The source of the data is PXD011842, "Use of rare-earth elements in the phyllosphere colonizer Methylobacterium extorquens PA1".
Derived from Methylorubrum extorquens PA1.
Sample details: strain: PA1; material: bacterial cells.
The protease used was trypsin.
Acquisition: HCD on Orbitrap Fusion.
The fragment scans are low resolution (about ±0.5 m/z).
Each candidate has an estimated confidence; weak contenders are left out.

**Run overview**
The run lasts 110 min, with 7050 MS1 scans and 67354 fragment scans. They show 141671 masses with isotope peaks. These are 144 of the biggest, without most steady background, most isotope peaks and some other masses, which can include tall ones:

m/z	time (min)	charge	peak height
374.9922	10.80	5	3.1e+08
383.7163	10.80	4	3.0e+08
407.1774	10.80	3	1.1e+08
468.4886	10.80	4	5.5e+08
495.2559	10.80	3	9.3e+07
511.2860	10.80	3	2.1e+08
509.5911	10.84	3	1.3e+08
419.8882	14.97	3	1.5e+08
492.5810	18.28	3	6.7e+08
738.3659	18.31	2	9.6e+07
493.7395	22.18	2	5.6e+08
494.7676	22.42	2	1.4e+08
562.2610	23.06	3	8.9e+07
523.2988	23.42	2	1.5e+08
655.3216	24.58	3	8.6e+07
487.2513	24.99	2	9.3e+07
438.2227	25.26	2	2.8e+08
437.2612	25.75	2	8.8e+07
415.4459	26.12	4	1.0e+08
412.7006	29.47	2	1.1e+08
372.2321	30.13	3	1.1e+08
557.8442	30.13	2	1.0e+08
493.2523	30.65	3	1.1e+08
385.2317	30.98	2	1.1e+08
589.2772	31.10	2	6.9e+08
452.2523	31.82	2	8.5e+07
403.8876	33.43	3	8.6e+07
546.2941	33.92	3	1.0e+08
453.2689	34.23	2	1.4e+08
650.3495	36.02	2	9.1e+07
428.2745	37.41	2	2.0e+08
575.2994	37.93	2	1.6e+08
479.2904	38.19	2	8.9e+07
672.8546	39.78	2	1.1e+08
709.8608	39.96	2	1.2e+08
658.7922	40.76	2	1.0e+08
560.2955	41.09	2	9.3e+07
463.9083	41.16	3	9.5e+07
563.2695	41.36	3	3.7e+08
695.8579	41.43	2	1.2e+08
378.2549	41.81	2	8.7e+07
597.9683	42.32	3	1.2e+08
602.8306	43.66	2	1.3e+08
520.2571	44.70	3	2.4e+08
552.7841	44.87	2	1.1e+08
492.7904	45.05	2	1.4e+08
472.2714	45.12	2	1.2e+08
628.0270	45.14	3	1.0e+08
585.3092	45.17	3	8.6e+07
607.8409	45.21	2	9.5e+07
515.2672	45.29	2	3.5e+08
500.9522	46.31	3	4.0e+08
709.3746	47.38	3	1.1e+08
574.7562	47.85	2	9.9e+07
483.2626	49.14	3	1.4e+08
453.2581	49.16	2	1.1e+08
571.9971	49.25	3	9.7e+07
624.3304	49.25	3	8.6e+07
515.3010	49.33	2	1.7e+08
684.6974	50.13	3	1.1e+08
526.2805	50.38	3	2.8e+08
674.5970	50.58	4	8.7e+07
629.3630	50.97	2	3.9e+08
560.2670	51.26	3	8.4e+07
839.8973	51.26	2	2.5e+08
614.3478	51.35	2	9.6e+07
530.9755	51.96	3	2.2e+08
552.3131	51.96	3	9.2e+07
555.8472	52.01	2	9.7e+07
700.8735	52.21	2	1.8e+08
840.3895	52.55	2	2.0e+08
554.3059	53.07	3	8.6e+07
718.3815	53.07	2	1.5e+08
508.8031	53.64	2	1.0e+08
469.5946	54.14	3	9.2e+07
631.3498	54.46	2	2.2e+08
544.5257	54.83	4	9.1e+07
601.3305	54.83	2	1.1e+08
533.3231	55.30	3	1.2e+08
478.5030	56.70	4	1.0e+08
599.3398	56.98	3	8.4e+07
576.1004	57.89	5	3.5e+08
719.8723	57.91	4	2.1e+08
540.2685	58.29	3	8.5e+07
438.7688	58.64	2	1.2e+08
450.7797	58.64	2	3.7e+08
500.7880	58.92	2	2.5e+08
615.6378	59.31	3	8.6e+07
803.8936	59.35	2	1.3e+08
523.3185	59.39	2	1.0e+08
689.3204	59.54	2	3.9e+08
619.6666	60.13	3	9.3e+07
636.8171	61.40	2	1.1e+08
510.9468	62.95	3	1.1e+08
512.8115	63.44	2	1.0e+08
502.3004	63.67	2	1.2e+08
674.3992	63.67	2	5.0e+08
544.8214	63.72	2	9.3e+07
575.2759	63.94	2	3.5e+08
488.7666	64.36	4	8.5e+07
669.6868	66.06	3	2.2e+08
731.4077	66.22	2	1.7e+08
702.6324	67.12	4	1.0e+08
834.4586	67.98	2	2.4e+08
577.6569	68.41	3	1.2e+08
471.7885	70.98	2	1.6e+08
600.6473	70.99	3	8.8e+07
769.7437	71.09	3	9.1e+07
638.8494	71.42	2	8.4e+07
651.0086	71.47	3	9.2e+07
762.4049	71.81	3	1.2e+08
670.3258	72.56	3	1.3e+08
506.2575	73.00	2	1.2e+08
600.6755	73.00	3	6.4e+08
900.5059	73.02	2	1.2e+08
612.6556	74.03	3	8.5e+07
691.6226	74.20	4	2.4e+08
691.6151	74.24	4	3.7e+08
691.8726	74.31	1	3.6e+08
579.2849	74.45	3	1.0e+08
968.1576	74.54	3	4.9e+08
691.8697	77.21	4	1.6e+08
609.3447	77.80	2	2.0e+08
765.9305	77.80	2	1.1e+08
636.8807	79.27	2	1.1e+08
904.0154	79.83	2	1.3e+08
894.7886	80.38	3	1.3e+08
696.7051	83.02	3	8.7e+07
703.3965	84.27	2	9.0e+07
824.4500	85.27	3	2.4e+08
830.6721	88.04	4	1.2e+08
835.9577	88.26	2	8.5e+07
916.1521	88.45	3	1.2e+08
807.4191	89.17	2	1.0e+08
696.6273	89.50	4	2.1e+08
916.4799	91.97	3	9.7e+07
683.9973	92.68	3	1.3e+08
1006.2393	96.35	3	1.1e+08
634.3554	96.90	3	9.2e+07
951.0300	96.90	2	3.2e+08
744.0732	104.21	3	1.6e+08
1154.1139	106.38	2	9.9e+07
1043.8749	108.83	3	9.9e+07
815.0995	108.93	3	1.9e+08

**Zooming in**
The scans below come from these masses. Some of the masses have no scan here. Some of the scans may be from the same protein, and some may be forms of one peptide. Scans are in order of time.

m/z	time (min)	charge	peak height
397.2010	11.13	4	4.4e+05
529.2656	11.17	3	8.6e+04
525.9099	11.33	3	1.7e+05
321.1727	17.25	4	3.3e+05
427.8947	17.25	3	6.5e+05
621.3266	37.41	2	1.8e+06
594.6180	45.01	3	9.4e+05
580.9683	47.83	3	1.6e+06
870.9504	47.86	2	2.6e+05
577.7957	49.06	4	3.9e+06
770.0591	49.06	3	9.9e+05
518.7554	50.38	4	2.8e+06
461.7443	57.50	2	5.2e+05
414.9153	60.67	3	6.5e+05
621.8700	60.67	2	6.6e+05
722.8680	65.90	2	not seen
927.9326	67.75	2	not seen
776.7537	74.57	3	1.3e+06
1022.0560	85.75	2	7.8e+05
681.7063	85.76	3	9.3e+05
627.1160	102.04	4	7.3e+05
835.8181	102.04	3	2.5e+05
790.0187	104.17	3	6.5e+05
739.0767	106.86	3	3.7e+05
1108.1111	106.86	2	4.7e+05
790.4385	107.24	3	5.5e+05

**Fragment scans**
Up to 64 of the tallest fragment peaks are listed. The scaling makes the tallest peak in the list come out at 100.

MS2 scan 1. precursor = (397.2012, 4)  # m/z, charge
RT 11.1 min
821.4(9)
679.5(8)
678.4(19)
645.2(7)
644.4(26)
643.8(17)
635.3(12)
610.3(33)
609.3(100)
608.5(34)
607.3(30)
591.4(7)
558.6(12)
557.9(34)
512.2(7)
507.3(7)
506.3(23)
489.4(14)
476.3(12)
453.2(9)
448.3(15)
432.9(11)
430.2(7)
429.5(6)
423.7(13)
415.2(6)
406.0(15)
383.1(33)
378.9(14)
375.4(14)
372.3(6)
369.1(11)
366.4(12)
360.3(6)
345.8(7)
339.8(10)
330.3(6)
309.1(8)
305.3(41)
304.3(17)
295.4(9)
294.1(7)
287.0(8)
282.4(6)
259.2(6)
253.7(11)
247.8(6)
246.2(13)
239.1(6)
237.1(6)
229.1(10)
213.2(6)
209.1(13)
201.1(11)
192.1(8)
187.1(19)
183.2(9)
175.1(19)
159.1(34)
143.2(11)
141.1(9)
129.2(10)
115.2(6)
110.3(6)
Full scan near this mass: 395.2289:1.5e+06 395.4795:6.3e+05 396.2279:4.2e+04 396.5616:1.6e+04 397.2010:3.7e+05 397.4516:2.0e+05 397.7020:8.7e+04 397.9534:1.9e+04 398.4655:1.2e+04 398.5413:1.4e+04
Sequences that fit:
* LDAATHRPDPEHAR, 0.99
Source protein: Putative nitrate transport protein (Mchl_4960, B7KTA5, Methylorubrum extorquens)
Labelled peaks:
y1: 175.1
y2: 246.2
y3^2: 192.1
y4: 512.2
y7: 821.4
y9^2: 557.9
y10^2: 608.5
y11^2: 643.8
b2: 229.1
a2: 201.1
b6^2 or y5^2: 305.3
y3 or b7^2: 383.1
y8^2 or b9^2: 489.4
y5 or b6: 609.3

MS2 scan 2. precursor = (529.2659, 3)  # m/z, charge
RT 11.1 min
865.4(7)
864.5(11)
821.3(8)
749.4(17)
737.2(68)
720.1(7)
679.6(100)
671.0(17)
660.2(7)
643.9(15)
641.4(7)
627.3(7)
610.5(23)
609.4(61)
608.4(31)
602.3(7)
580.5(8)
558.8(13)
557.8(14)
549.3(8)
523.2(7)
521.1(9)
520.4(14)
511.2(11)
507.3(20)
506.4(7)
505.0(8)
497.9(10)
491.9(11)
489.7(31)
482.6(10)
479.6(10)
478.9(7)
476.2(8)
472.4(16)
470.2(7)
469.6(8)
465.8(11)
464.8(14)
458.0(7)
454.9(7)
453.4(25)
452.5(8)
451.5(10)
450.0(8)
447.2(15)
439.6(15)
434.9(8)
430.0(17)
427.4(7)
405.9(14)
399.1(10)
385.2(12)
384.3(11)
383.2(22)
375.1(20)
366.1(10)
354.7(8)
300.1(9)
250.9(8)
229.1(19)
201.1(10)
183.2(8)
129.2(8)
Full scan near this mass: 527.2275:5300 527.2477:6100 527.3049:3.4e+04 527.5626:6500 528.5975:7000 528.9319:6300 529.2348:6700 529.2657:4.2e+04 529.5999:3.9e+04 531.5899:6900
Same neutral mass as scan 1, in a different charge state and at about the same time. The peaks in common include that scan's b2, y7, y9^2, y10^2 and y11^2.
Sequences that fit:
* LDAATHRPDPEHAR, 0.99
Source protein: Putative nitrate transport protein (Mchl_4960, B7KTA5, Methylorubrum extorquens)
Labelled peaks:
y3: 383.2
y7: 821.3
y9^2: 557.8
y10^2: 608.4
y11^2: 643.9
y12^2: 679.6
y13^2: 737.2
y13^3: 491.9
b2: 229.1
b3: 300.1
b5: 472.4
b11^2: 602.3
a2: 201.1
y8^2 or b9^2: 489.7
y5 or b6: 609.4

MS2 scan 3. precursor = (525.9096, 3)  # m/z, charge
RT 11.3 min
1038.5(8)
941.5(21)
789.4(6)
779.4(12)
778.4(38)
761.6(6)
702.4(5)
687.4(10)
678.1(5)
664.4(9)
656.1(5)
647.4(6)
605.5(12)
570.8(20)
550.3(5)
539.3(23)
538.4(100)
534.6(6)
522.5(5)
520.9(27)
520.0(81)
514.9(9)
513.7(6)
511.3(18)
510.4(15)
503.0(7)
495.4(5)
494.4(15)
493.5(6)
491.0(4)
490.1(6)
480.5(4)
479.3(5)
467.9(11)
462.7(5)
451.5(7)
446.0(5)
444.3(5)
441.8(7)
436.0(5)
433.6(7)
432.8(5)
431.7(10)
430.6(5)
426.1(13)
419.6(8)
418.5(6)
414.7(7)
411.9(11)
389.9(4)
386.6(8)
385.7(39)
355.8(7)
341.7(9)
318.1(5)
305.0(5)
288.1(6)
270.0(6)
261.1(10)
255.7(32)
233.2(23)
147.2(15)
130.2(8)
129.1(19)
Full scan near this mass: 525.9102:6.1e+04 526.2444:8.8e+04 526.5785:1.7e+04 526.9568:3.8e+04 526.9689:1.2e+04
Sequences that fit:
* MRLHPYNNNC(cam)EK, 0.99
Source protein: Putative methyltransferase (TK0001_6085, A0A2N9AZ92, Methylorubrum extorquens)
Labelled peaks:
y1: 147.2
y4: 550.3
y5: 664.4
y6: 778.4
y6^2: 389.9
y7: 941.5
y8: 1038.5
b4: 538.4
b9^2: 570.8
y1-H2O: 129.1
y5-NH3: 647.4
a4: 510.4
b4 isotope: 539.3
y6 isotope: 779.4

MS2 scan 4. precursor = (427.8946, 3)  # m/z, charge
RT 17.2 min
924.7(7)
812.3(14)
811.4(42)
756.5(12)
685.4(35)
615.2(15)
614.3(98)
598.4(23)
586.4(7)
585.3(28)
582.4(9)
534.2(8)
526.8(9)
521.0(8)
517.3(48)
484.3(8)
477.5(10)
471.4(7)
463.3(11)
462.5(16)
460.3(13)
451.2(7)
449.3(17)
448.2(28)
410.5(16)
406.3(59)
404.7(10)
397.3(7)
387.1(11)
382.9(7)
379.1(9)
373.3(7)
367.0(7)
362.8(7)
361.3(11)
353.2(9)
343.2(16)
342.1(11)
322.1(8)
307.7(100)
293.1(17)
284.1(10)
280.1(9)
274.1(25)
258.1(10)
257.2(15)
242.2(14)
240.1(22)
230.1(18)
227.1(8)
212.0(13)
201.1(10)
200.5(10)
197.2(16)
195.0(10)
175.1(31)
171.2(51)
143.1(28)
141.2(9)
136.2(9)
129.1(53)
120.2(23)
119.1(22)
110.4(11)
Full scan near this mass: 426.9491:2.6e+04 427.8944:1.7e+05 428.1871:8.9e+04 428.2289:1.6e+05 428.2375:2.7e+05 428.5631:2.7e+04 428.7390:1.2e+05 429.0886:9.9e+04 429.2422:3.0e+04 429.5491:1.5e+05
Sequences that fit:
* TQKLPEHSWR, 0.99
Source protein: Putative methyltransferase (TK0001_6085, A0A2N9AZ92, Methylorubrum extorquens)
Labelled peaks:
y1: 175.1
y2: 361.3
y3: 448.2
y4: 585.3
y4^2: 293.1
y6: 811.4
y6^2: 406.3
y8^2: 526.8
b2: 230.1
b4: 471.4
y2-H2O: 343.2
y6-H2O^2: 397.3
y4 isotope: 586.4
y6 isotope: 812.3

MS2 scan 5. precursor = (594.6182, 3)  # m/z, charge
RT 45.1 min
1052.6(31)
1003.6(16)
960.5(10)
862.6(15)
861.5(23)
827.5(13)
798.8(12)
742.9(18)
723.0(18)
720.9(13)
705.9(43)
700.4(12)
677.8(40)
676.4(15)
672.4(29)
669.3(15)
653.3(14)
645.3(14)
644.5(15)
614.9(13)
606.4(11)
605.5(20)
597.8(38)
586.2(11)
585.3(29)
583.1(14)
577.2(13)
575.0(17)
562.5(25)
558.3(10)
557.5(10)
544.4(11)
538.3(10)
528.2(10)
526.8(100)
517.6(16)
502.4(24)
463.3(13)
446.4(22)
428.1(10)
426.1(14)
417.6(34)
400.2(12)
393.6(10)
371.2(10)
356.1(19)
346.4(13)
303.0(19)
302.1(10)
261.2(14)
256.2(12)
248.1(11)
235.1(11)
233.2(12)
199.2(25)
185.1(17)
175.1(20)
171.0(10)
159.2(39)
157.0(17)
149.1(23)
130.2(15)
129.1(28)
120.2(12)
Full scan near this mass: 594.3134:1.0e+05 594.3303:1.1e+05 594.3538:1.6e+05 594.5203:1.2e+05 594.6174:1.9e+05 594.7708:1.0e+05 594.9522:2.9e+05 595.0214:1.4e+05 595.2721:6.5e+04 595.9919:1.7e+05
Sequences that fit:
* AGLWC(cam)AAPENHEALSR, 0.99
Source protein: Putative nitrate transport protein (Mchl_4960, B7KTA5, Methylorubrum extorquens)
Labelled peaks:
y1: 175.1
y4: 446.4
y9: 1052.6
y9^2: 526.8
y10^2: 562.5
y11^2: 597.8
y12^2: 677.8
b2: 129.1
y5-NH3: 558.3
b8 or y14^2: 827.5
imm(W): 159.2

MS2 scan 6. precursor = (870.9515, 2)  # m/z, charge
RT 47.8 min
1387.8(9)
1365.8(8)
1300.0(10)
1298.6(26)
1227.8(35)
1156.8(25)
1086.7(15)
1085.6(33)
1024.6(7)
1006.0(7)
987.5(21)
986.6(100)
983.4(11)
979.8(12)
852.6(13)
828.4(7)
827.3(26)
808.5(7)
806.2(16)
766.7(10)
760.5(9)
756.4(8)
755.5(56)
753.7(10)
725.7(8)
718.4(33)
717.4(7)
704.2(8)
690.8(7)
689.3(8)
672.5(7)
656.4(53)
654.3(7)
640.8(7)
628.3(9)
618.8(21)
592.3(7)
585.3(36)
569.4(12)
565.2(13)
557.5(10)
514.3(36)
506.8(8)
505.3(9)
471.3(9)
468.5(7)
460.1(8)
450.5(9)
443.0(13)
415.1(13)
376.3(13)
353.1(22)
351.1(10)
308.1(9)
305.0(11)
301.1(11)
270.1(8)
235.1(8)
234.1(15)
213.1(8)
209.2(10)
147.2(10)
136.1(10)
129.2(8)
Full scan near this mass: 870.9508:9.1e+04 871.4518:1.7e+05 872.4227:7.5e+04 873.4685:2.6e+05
Sequences that fit:
* AYAHAAAVPGDLVEAASK, 0.99
Source protein: Metal-dependent carboxypeptidase (KEC54_01125, A0AAX3WHS1, Methylorubrum extorquens)
Labelled peaks:
y1: 147.2
y2: 234.1
y4: 376.3
y5: 505.3
y7: 717.4
y10: 986.6
y11: 1085.6
y12: 1156.8
y13: 1227.8
y14: 1298.6
y15^2: 718.4
b5: 514.3
b6: 585.3
b7: 656.4
b8: 755.5
b9: 852.6
b11: 1024.6
b12^2: 569.4
b14: 1365.8
y1-H2O: 129.2
y14-H2O^2: 640.8
a7: 628.3
imm(Y): 136.1
b8 isotope: 756.4
y10 isotope: 987.5
y11 isotope: 1086.7

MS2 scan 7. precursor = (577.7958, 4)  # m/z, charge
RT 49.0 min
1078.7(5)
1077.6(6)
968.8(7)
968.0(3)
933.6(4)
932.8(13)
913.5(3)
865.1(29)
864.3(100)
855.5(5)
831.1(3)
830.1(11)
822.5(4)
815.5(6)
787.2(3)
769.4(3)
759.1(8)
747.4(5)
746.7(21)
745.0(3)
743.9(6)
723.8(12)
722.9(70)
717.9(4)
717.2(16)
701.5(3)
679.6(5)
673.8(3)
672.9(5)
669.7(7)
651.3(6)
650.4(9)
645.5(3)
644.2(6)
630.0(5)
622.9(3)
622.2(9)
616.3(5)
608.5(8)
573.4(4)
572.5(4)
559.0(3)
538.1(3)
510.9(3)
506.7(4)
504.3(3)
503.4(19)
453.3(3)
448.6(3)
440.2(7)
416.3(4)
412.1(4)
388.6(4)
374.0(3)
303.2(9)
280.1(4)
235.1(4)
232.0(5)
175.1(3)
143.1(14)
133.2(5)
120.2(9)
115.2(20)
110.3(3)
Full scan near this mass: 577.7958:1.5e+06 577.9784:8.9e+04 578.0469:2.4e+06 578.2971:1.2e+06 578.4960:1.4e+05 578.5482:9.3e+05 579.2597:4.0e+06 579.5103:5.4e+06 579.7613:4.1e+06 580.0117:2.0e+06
Sequences that fit:
* AAC(cam)AAHPGIRPALAEGDFSQLR, 0.99
Source protein: Metal-dependent carboxypeptidase (KEC54_01125, A0AAX3WHS1, Methylorubrum extorquens)
Labelled peaks:
y1: 175.1
y3: 416.3
y4: 503.4
y5: 650.4
y7: 822.5
y14^2: 787.2
y15^2: 815.5
y16^2: 864.3
y17^2: 932.8
y17^3: 622.2
y18^2: 968.0
y20^3: 722.9
y21^3: 746.7
b2: 143.1
b3: 303.2
b4: 374.0
b15^2: 743.9
b17^2: 830.1
y6-H2O: 747.4
a2: 115.2
imm(F): 120.2
y4 isotope: 504.3

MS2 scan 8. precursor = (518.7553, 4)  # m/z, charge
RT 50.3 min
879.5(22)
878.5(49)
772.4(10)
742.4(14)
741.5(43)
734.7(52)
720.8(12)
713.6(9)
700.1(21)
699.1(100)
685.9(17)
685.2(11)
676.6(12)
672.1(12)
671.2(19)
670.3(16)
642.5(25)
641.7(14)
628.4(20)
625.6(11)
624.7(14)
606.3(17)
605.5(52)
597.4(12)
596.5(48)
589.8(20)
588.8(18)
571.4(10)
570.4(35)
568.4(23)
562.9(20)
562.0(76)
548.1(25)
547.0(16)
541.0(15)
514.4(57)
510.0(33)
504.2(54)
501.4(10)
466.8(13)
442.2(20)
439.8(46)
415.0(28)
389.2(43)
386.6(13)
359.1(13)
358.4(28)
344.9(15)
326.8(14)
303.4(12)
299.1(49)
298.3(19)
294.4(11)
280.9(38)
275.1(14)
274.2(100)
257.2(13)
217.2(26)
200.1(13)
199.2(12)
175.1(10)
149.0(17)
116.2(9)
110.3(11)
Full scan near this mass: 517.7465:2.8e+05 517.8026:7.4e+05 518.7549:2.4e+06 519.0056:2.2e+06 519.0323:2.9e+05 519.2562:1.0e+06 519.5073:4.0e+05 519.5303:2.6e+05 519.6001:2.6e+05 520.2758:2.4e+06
Sequences that fit:
* GRLDVSLHPFC(cam)GGATDDVR, 0.99
Source protein: Metal-dependent carboxypeptidase (KEC54_01125, A0AAX3WHS1, Methylorubrum extorquens)
Labelled peaks:
y1: 175.1
y2: 274.2
y3: 389.2
y4: 504.2
y5: 605.5
y5^2: 303.4
b6: 628.4
b7: 741.5
b8: 878.5
b8^2: 439.8
b10^2: 562.0
b12^2: 670.3
b13^2: 699.1
b14^2: 734.7
y2-NH3: 257.2
y8-H2O: 772.4
a3: 299.1
precursor-H2O^4: 514.4
y5 isotope: 606.3
b7 isotope: 742.4
b8 isotope: 879.5

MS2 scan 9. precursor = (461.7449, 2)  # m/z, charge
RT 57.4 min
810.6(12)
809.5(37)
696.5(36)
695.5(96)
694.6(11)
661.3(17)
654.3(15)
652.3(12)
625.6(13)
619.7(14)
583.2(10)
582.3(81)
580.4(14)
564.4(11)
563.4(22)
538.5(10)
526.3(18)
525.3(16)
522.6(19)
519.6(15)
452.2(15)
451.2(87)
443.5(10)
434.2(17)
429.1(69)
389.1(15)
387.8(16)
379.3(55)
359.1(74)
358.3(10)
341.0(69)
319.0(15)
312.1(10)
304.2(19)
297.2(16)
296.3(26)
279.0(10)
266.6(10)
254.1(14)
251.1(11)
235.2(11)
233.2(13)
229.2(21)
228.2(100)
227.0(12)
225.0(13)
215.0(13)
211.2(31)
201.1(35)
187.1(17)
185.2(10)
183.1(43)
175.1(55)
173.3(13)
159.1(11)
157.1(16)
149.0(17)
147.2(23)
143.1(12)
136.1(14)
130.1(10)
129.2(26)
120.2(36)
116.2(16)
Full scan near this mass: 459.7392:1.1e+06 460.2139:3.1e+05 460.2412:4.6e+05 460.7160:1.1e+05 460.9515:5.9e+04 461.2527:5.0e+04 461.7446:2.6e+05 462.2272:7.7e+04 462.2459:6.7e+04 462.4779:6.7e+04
Sequences that fit:
* LNLMFER, 0.99
Source protein: Putative methyltransferase (TK0001_6085, A0A2N9AZ92, Methylorubrum extorquens)
Labelled peaks:
y1: 175.1
y2: 304.2
y3: 451.2
y4: 582.3
y5: 695.5
y6: 809.5
b2: 228.2
b3: 341.0
y1-H2O: 157.1
y3-NH3: 434.2
b2-NH3: 211.2
imm(F): 120.2
y3 isotope: 452.2
y4 isotope: 583.2
y5 isotope: 696.5
y6 isotope: 810.6

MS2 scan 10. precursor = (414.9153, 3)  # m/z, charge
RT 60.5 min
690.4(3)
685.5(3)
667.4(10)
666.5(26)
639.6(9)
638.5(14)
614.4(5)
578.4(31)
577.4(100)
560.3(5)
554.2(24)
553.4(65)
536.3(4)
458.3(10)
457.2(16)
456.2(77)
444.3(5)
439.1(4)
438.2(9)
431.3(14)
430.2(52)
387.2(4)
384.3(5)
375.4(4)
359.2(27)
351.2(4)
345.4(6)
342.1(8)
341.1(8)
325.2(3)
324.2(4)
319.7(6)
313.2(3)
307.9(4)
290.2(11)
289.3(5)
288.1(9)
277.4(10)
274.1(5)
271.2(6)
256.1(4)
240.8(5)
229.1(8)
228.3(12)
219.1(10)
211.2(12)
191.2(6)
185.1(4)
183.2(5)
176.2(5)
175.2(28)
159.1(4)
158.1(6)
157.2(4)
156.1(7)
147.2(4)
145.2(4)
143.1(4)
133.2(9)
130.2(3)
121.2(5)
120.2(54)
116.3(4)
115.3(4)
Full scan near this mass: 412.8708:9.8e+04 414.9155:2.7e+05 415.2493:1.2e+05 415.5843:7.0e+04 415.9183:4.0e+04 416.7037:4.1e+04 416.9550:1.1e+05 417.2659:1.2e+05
Sequences that fit:
* ARIDPIFAALR, 0.99
Source protein: Metal-dependent carboxypeptidase (KEC54_01125, A0AAX3WHS1, Methylorubrum extorquens)
Labelled peaks:
y1: 175.2
y2: 288.1
y3: 359.2
y4: 430.2
y5: 577.4
y6: 690.4
b2: 228.3
b4: 456.2
b5: 553.4
b5^2: 277.4
b6: 666.5
b2-NH3: 211.2
b4-H2O: 438.2
b3 or y3-H2O: 341.1
imm(F): 120.2
y4 isotope: 431.3
b4 isotope: 457.2
b5 isotope: 554.2
y5 isotope: 578.4
b6 isotope: 667.4

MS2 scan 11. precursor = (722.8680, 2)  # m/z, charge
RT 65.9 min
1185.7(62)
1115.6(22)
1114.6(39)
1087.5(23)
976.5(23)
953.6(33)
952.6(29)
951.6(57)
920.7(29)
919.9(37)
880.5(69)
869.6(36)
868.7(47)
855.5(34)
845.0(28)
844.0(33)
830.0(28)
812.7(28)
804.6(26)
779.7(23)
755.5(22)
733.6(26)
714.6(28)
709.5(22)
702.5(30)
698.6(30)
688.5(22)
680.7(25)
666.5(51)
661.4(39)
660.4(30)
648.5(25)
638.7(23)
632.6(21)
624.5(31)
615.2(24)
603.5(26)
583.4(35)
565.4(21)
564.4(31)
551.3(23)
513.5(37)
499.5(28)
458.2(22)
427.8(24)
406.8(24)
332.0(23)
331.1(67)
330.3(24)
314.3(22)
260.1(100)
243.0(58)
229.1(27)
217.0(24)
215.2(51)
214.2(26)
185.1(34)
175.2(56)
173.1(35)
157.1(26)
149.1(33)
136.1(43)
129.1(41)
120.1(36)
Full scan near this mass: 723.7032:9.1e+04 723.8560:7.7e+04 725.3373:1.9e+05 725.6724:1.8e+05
Sequences that fit:
* MQAYATLTATFAR, 0.99
Source protein: Metal-dependent carboxypeptidase (KEC54_01125, A0AAX3WHS1, Methylorubrum extorquens)
Labelled peaks:
y1: 175.2
y6: 666.5
y9: 951.6
y10: 1114.6
y11: 1185.7
b2: 260.1
b3: 331.1
y1-H2O: 157.1
y2-NH3: 229.1
b3-NH3: 314.3
y5 or b5: 565.4
y7 or b7: 779.7
y8 or b8: 880.5
imm(F): 120.1
imm(Y): 136.1
y9 isotope: 952.6
y10 isotope: 1115.6

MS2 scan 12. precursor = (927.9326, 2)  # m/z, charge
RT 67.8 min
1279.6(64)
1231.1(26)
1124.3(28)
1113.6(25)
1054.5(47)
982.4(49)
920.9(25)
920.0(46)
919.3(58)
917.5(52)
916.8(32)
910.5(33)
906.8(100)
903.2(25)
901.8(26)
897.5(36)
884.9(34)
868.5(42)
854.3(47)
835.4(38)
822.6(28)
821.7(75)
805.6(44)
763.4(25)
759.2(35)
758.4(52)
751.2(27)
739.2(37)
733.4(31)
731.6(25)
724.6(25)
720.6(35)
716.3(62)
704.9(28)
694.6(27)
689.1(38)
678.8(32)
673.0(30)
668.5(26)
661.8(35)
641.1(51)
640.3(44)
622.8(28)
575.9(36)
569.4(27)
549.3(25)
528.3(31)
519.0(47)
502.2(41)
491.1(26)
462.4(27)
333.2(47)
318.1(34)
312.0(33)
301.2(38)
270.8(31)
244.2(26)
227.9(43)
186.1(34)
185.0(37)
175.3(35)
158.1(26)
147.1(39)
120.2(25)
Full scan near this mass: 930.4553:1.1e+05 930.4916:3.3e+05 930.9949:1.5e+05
Sequences that fit:
* (carb)-AAFGGEGPAWEAENLHR, 0.85
Source protein: Metal-dependent carboxypeptidase (KEC54_01125, A0AAX3WHS1, Methylorubrum extorquens)
Labelled peaks:
y1: 175.3
y5: 668.5
y7: 868.5
y8: 1054.5
y11: 1279.6
y11^2: 640.3
y12^2: 704.9
y13^2: 733.4
y15^2: 835.4
b3: 333.2
y13-H2O^2: 724.6
a2 or y1-NH3: 158.1
precursor-H2O^2: 919.3
imm(F): 120.2

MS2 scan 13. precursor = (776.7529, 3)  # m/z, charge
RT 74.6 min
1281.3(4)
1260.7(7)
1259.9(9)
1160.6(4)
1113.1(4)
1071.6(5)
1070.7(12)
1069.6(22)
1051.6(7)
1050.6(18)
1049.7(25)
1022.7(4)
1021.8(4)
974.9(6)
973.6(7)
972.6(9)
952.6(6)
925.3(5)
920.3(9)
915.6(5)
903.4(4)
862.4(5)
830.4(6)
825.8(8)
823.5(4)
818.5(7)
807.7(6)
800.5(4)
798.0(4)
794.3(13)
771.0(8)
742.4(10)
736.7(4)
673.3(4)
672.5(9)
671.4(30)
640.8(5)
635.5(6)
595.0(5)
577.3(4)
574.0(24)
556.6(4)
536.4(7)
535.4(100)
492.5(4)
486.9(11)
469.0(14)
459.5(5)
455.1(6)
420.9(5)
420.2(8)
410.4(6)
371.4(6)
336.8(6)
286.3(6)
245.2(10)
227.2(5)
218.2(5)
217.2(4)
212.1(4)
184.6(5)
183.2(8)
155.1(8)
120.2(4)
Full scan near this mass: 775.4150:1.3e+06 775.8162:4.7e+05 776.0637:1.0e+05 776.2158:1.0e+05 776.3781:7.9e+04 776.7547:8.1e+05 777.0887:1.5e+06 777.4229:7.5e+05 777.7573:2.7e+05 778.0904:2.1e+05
Sequences that fit:
* ERQAADAPPLPLPGPFPVATQR, 0.99
Source protein: a variant or close relative of Metal-dependent carboxypeptidase (KEC54_01125, A0AAX3WHS1, Methylorubrum extorquens)
Labelled peaks:
y7: 818.5
y8: 915.6
y9: 972.6
y9^2: 486.9
y10: 1069.6
y10^2: 535.4
y15^2: 794.3
b7: 742.4
b8^2: 420.2
b9^2: 469.0
b10: 1049.7
b11^2: 574.0
b12: 1259.9
y7-H2O: 800.5
y6 or b6: 671.4
precursor-H2O^3: 771.0
imm(F): 120.2
y9 isotope: 973.6
b10 isotope: 1050.6
y10 isotope: 1070.7

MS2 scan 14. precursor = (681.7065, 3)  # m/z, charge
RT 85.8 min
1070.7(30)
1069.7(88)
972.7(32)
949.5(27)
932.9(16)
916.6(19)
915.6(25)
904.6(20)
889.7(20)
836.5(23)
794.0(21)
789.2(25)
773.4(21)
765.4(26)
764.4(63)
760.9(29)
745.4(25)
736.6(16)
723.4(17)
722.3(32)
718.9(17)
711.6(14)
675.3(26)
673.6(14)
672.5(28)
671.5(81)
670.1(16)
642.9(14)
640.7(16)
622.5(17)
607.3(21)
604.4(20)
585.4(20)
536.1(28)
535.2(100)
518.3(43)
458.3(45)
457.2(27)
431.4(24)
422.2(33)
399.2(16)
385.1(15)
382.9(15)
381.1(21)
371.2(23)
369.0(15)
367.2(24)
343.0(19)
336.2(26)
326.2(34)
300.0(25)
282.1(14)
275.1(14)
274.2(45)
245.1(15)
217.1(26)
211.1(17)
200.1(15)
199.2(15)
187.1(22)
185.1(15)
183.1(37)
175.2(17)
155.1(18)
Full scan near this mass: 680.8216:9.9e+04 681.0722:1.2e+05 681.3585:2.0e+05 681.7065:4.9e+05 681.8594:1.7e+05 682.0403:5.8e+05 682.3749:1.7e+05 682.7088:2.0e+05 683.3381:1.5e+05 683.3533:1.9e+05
Relative to scan 13, this peptide measures about 285.14 Da lighter. Recurring here: that scan's y8, y9, y10, y10^2 and y15^2. Shifted by that mass, divided by the ion's charge: that scan's b7 to 457.2 (b5 here), b9^2 to 326.2 (b7^2 here), b10 to 764.4 (b8 here).
Sequences that fit:
* QAADAPPLPLPGPFPVATQR, 0.90
Source protein: a variant or close relative of Metal-dependent carboxypeptidase (KEC54_01125, A0AAX3WHS1, Methylorubrum extorquens)
Labelled peaks:
y1: 175.2
y6: 671.5
y6^2: 336.2
y8: 915.6
y9: 972.7
y10: 1069.7
y10^2: 535.2
y12^2: 640.7
y14^2: 745.4
y15^2: 794.0
b5: 457.2
b7^2: 326.2
b8: 764.4
y8^2 or y4-NH3: 458.3
y6 isotope: 672.5
b8 isotope: 765.4
y10 isotope: 1070.7

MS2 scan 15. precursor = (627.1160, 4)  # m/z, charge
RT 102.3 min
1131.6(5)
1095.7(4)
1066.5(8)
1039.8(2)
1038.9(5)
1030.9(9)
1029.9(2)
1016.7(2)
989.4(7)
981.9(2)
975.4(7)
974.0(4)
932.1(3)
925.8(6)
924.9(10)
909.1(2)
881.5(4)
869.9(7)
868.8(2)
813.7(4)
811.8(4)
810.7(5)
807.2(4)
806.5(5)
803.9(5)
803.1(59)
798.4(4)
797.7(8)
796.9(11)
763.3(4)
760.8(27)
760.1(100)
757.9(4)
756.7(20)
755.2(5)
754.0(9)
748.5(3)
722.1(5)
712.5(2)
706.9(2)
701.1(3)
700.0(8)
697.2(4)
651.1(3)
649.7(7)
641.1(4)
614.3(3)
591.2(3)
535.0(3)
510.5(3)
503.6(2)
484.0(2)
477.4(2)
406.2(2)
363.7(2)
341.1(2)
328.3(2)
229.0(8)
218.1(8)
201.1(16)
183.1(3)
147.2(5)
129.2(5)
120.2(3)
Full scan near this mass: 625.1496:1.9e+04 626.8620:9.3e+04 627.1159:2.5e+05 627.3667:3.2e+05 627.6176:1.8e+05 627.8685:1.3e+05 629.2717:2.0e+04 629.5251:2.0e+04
Sequences that fit:
* VENGRPDLIITLREEILNVIAK, 0.99
Source protein: Cell division topological specificity factor (minE, A9W265, Methylorubrum extorquens)
Labelled peaks:
y1: 147.2
y2: 218.1
y12^2: 700.0
y13^2: 756.7
y20^3: 760.1
y21^3: 803.1
b2: 229.0
b16^2: 924.9
y20-H2O^3: 754.0
y21-H2O^3: 796.9
a2 or y2-NH3: 201.1

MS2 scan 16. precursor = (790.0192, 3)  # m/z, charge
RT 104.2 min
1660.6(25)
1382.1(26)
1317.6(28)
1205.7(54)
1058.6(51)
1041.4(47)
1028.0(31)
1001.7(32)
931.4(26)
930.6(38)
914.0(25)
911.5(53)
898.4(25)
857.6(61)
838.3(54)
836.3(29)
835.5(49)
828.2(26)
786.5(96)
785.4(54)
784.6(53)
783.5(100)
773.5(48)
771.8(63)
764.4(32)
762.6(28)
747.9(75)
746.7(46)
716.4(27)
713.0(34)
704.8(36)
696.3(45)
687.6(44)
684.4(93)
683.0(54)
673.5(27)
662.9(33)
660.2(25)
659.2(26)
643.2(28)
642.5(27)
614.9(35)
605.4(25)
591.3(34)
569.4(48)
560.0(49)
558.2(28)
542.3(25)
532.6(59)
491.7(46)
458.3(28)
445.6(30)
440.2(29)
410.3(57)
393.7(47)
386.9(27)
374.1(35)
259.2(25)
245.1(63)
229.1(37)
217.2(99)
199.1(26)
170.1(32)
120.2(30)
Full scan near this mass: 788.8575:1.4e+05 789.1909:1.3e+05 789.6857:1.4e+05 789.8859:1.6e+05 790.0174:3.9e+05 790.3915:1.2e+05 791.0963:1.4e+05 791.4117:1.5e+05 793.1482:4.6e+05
Sequences that fit: unassigned

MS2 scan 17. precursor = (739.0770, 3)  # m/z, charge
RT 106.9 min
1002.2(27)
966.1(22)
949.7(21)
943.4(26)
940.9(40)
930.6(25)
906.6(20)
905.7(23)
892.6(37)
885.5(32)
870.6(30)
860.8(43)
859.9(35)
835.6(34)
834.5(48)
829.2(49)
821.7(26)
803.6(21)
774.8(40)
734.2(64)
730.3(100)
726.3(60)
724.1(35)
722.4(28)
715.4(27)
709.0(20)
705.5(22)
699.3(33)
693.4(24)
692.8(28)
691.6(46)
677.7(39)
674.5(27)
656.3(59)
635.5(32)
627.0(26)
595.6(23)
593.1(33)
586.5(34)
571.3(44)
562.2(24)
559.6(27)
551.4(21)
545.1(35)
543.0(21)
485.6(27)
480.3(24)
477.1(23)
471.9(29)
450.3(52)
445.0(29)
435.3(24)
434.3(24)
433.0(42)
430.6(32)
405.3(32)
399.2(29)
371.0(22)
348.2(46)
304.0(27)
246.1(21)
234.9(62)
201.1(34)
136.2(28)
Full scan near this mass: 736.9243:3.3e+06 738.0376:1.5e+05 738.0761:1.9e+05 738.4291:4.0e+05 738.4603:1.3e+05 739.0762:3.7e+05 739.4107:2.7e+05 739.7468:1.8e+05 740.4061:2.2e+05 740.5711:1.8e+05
Sequences that fit:
* LGYVPLTDAAPVIAAAELGFAR, 0.90
Source protein: Putative nitrate transport protein (Mchl_4960, B7KTA5, Methylorubrum extorquens)
Labelled peaks:
y2: 246.1
y4: 450.3
y8: 834.5
y9: 905.7
y11^2: 559.6
b9: 930.6
b13^2: 656.3
b14^2: 691.6
y6-H2O: 674.5
imm(Y): 136.2

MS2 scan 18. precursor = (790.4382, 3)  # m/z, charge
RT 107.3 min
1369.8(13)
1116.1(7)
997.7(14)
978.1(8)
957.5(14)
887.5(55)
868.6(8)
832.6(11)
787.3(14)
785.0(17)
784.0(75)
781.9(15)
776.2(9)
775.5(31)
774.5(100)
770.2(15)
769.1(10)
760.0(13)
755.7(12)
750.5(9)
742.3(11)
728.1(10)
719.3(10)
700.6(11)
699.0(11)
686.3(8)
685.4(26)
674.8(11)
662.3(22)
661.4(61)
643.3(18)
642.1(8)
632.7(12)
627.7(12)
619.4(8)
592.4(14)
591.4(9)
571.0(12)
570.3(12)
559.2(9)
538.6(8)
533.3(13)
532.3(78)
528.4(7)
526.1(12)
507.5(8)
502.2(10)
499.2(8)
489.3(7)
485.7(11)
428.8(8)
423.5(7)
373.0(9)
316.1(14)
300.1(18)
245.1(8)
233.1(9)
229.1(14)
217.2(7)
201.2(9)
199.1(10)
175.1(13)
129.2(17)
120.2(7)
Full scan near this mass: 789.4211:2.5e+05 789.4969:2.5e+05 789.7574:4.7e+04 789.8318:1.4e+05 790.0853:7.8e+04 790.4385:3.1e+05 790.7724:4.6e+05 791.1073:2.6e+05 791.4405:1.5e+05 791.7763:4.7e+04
Sequences that fit:
* IDAIKLDVEGAEDLILEPFLR, 0.99
Source protein: Putative methyltransferase (TK0001_6085, A0A2N9AZ92, Methylorubrum extorquens)
Labelled peaks:
y1: 175.1
y4: 532.3
y5: 661.4
y6: 774.5
y7: 887.5
b2: 229.1
b3: 300.1
b8: 868.6
b9: 997.7
b9^2: 499.2
b13: 1369.8
b13^2: 685.4
y5-H2O: 643.3
a2: 201.2
b14^2 or y13-H2O^2: 742.3
precursor-H2O^3: 784.0
imm(F): 120.2
y4 isotope: 533.3
y5 isotope: 662.3
y6 isotope: 775.5

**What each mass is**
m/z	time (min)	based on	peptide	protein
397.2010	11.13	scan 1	LDAATHRPDPEHAR	Putative nitrate transport protein (B7KTA5)
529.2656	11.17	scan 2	LDAATHRPDPEHAR	Putative nitrate transport protein (B7KTA5)
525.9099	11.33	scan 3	MRLHPYNNNC(cam)EK	Putative methyltransferase (A0A2N9AZ92)
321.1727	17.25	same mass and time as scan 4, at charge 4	TQKLPEHSWR	Putative methyltransferase (A0A2N9AZ92)
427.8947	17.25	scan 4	TQKLPEHSWR	Putative methyltransferase (A0A2N9AZ92)
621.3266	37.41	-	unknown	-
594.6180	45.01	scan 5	AGLWC(cam)AAPENHEALSR	Putative nitrate transport protein (B7KTA5)
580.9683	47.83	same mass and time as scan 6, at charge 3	AYAHAAAVPGDLVEAASK	Metal-dependent carboxypeptidase (A0AAX3WHS1)
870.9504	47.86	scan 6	AYAHAAAVPGDLVEAASK	Metal-dependent carboxypeptidase (A0AAX3WHS1)
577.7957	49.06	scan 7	AAC(cam)AAHPGIRPALAEGDFSQLR	Metal-dependent carboxypeptidase (A0AAX3WHS1)
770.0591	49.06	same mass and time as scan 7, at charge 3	AAC(cam)AAHPGIRPALAEGDFSQLR	Metal-dependent carboxypeptidase (A0AAX3WHS1)
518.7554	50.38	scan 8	GRLDVSLHPFC(cam)GGATDDVR	Metal-dependent carboxypeptidase (A0AAX3WHS1)
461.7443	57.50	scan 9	LNLMFER	Putative methyltransferase (A0A2N9AZ92)
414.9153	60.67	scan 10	ARIDPIFAALR	Metal-dependent carboxypeptidase (A0AAX3WHS1)
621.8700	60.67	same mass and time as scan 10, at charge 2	ARIDPIFAALR	Metal-dependent carboxypeptidase (A0AAX3WHS1)
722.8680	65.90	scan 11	MQAYATLTATFAR	Metal-dependent carboxypeptidase (A0AAX3WHS1)
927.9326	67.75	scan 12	(carb)-AAFGGEGPAWEAENLHR	Metal-dependent carboxypeptidase (A0AAX3WHS1)
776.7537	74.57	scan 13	ERQAADAPPLPLPGPFPVATQR	a variant or close relative of Metal-dependent carboxypeptidase (A0AAX3WHS1)
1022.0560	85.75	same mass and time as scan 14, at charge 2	QAADAPPLPLPGPFPVATQR	a variant or close relative of Metal-dependent carboxypeptidase (A0AAX3WHS1)
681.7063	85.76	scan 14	QAADAPPLPLPGPFPVATQR	a variant or close relative of Metal-dependent carboxypeptidase (A0AAX3WHS1)
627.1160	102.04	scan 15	VENGRPDLIITLREEILNVIAK	minE
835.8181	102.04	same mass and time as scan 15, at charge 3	VENGRPDLIITLREEILNVIAK	minE
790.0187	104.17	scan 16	unknown	-
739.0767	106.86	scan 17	LGYVPLTDAAPVIAAAELGFAR	Putative nitrate transport protein (B7KTA5)
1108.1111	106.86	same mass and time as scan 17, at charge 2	LGYVPLTDAAPVIAAAELGFAR	Putative nitrate transport protein (B7KTA5)
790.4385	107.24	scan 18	IDAIKLDVEGAEDLILEPFLR	Putative methyltransferase (A0A2N9AZ92)

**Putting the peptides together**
- Scans 1, 2, 5 and 17: 3 peptides of Putative nitrate transport protein (Mchl_4960, B7KTA5, Methylorubrum extorquens). These scans cover residues 5-26, 233-248 and 288-301 of its 338 residues.
- Scans 3, 4, 9 and 18: 4 peptides of Putative methyltransferase (TK0001_6085, A0A2N9AZ92, Methylorubrum extorquens). These scans cover residues 68-77, 107-118, 252-272 and 313-319 of its 326 residues.
- Scans 6, 7, 8, 10, 11, 12, 13 and 14: 8 peptides of Metal-dependent carboxypeptidase (KEC54_01125, A0AAX3WHS1, Methylorubrum extorquens) or of its close relatives.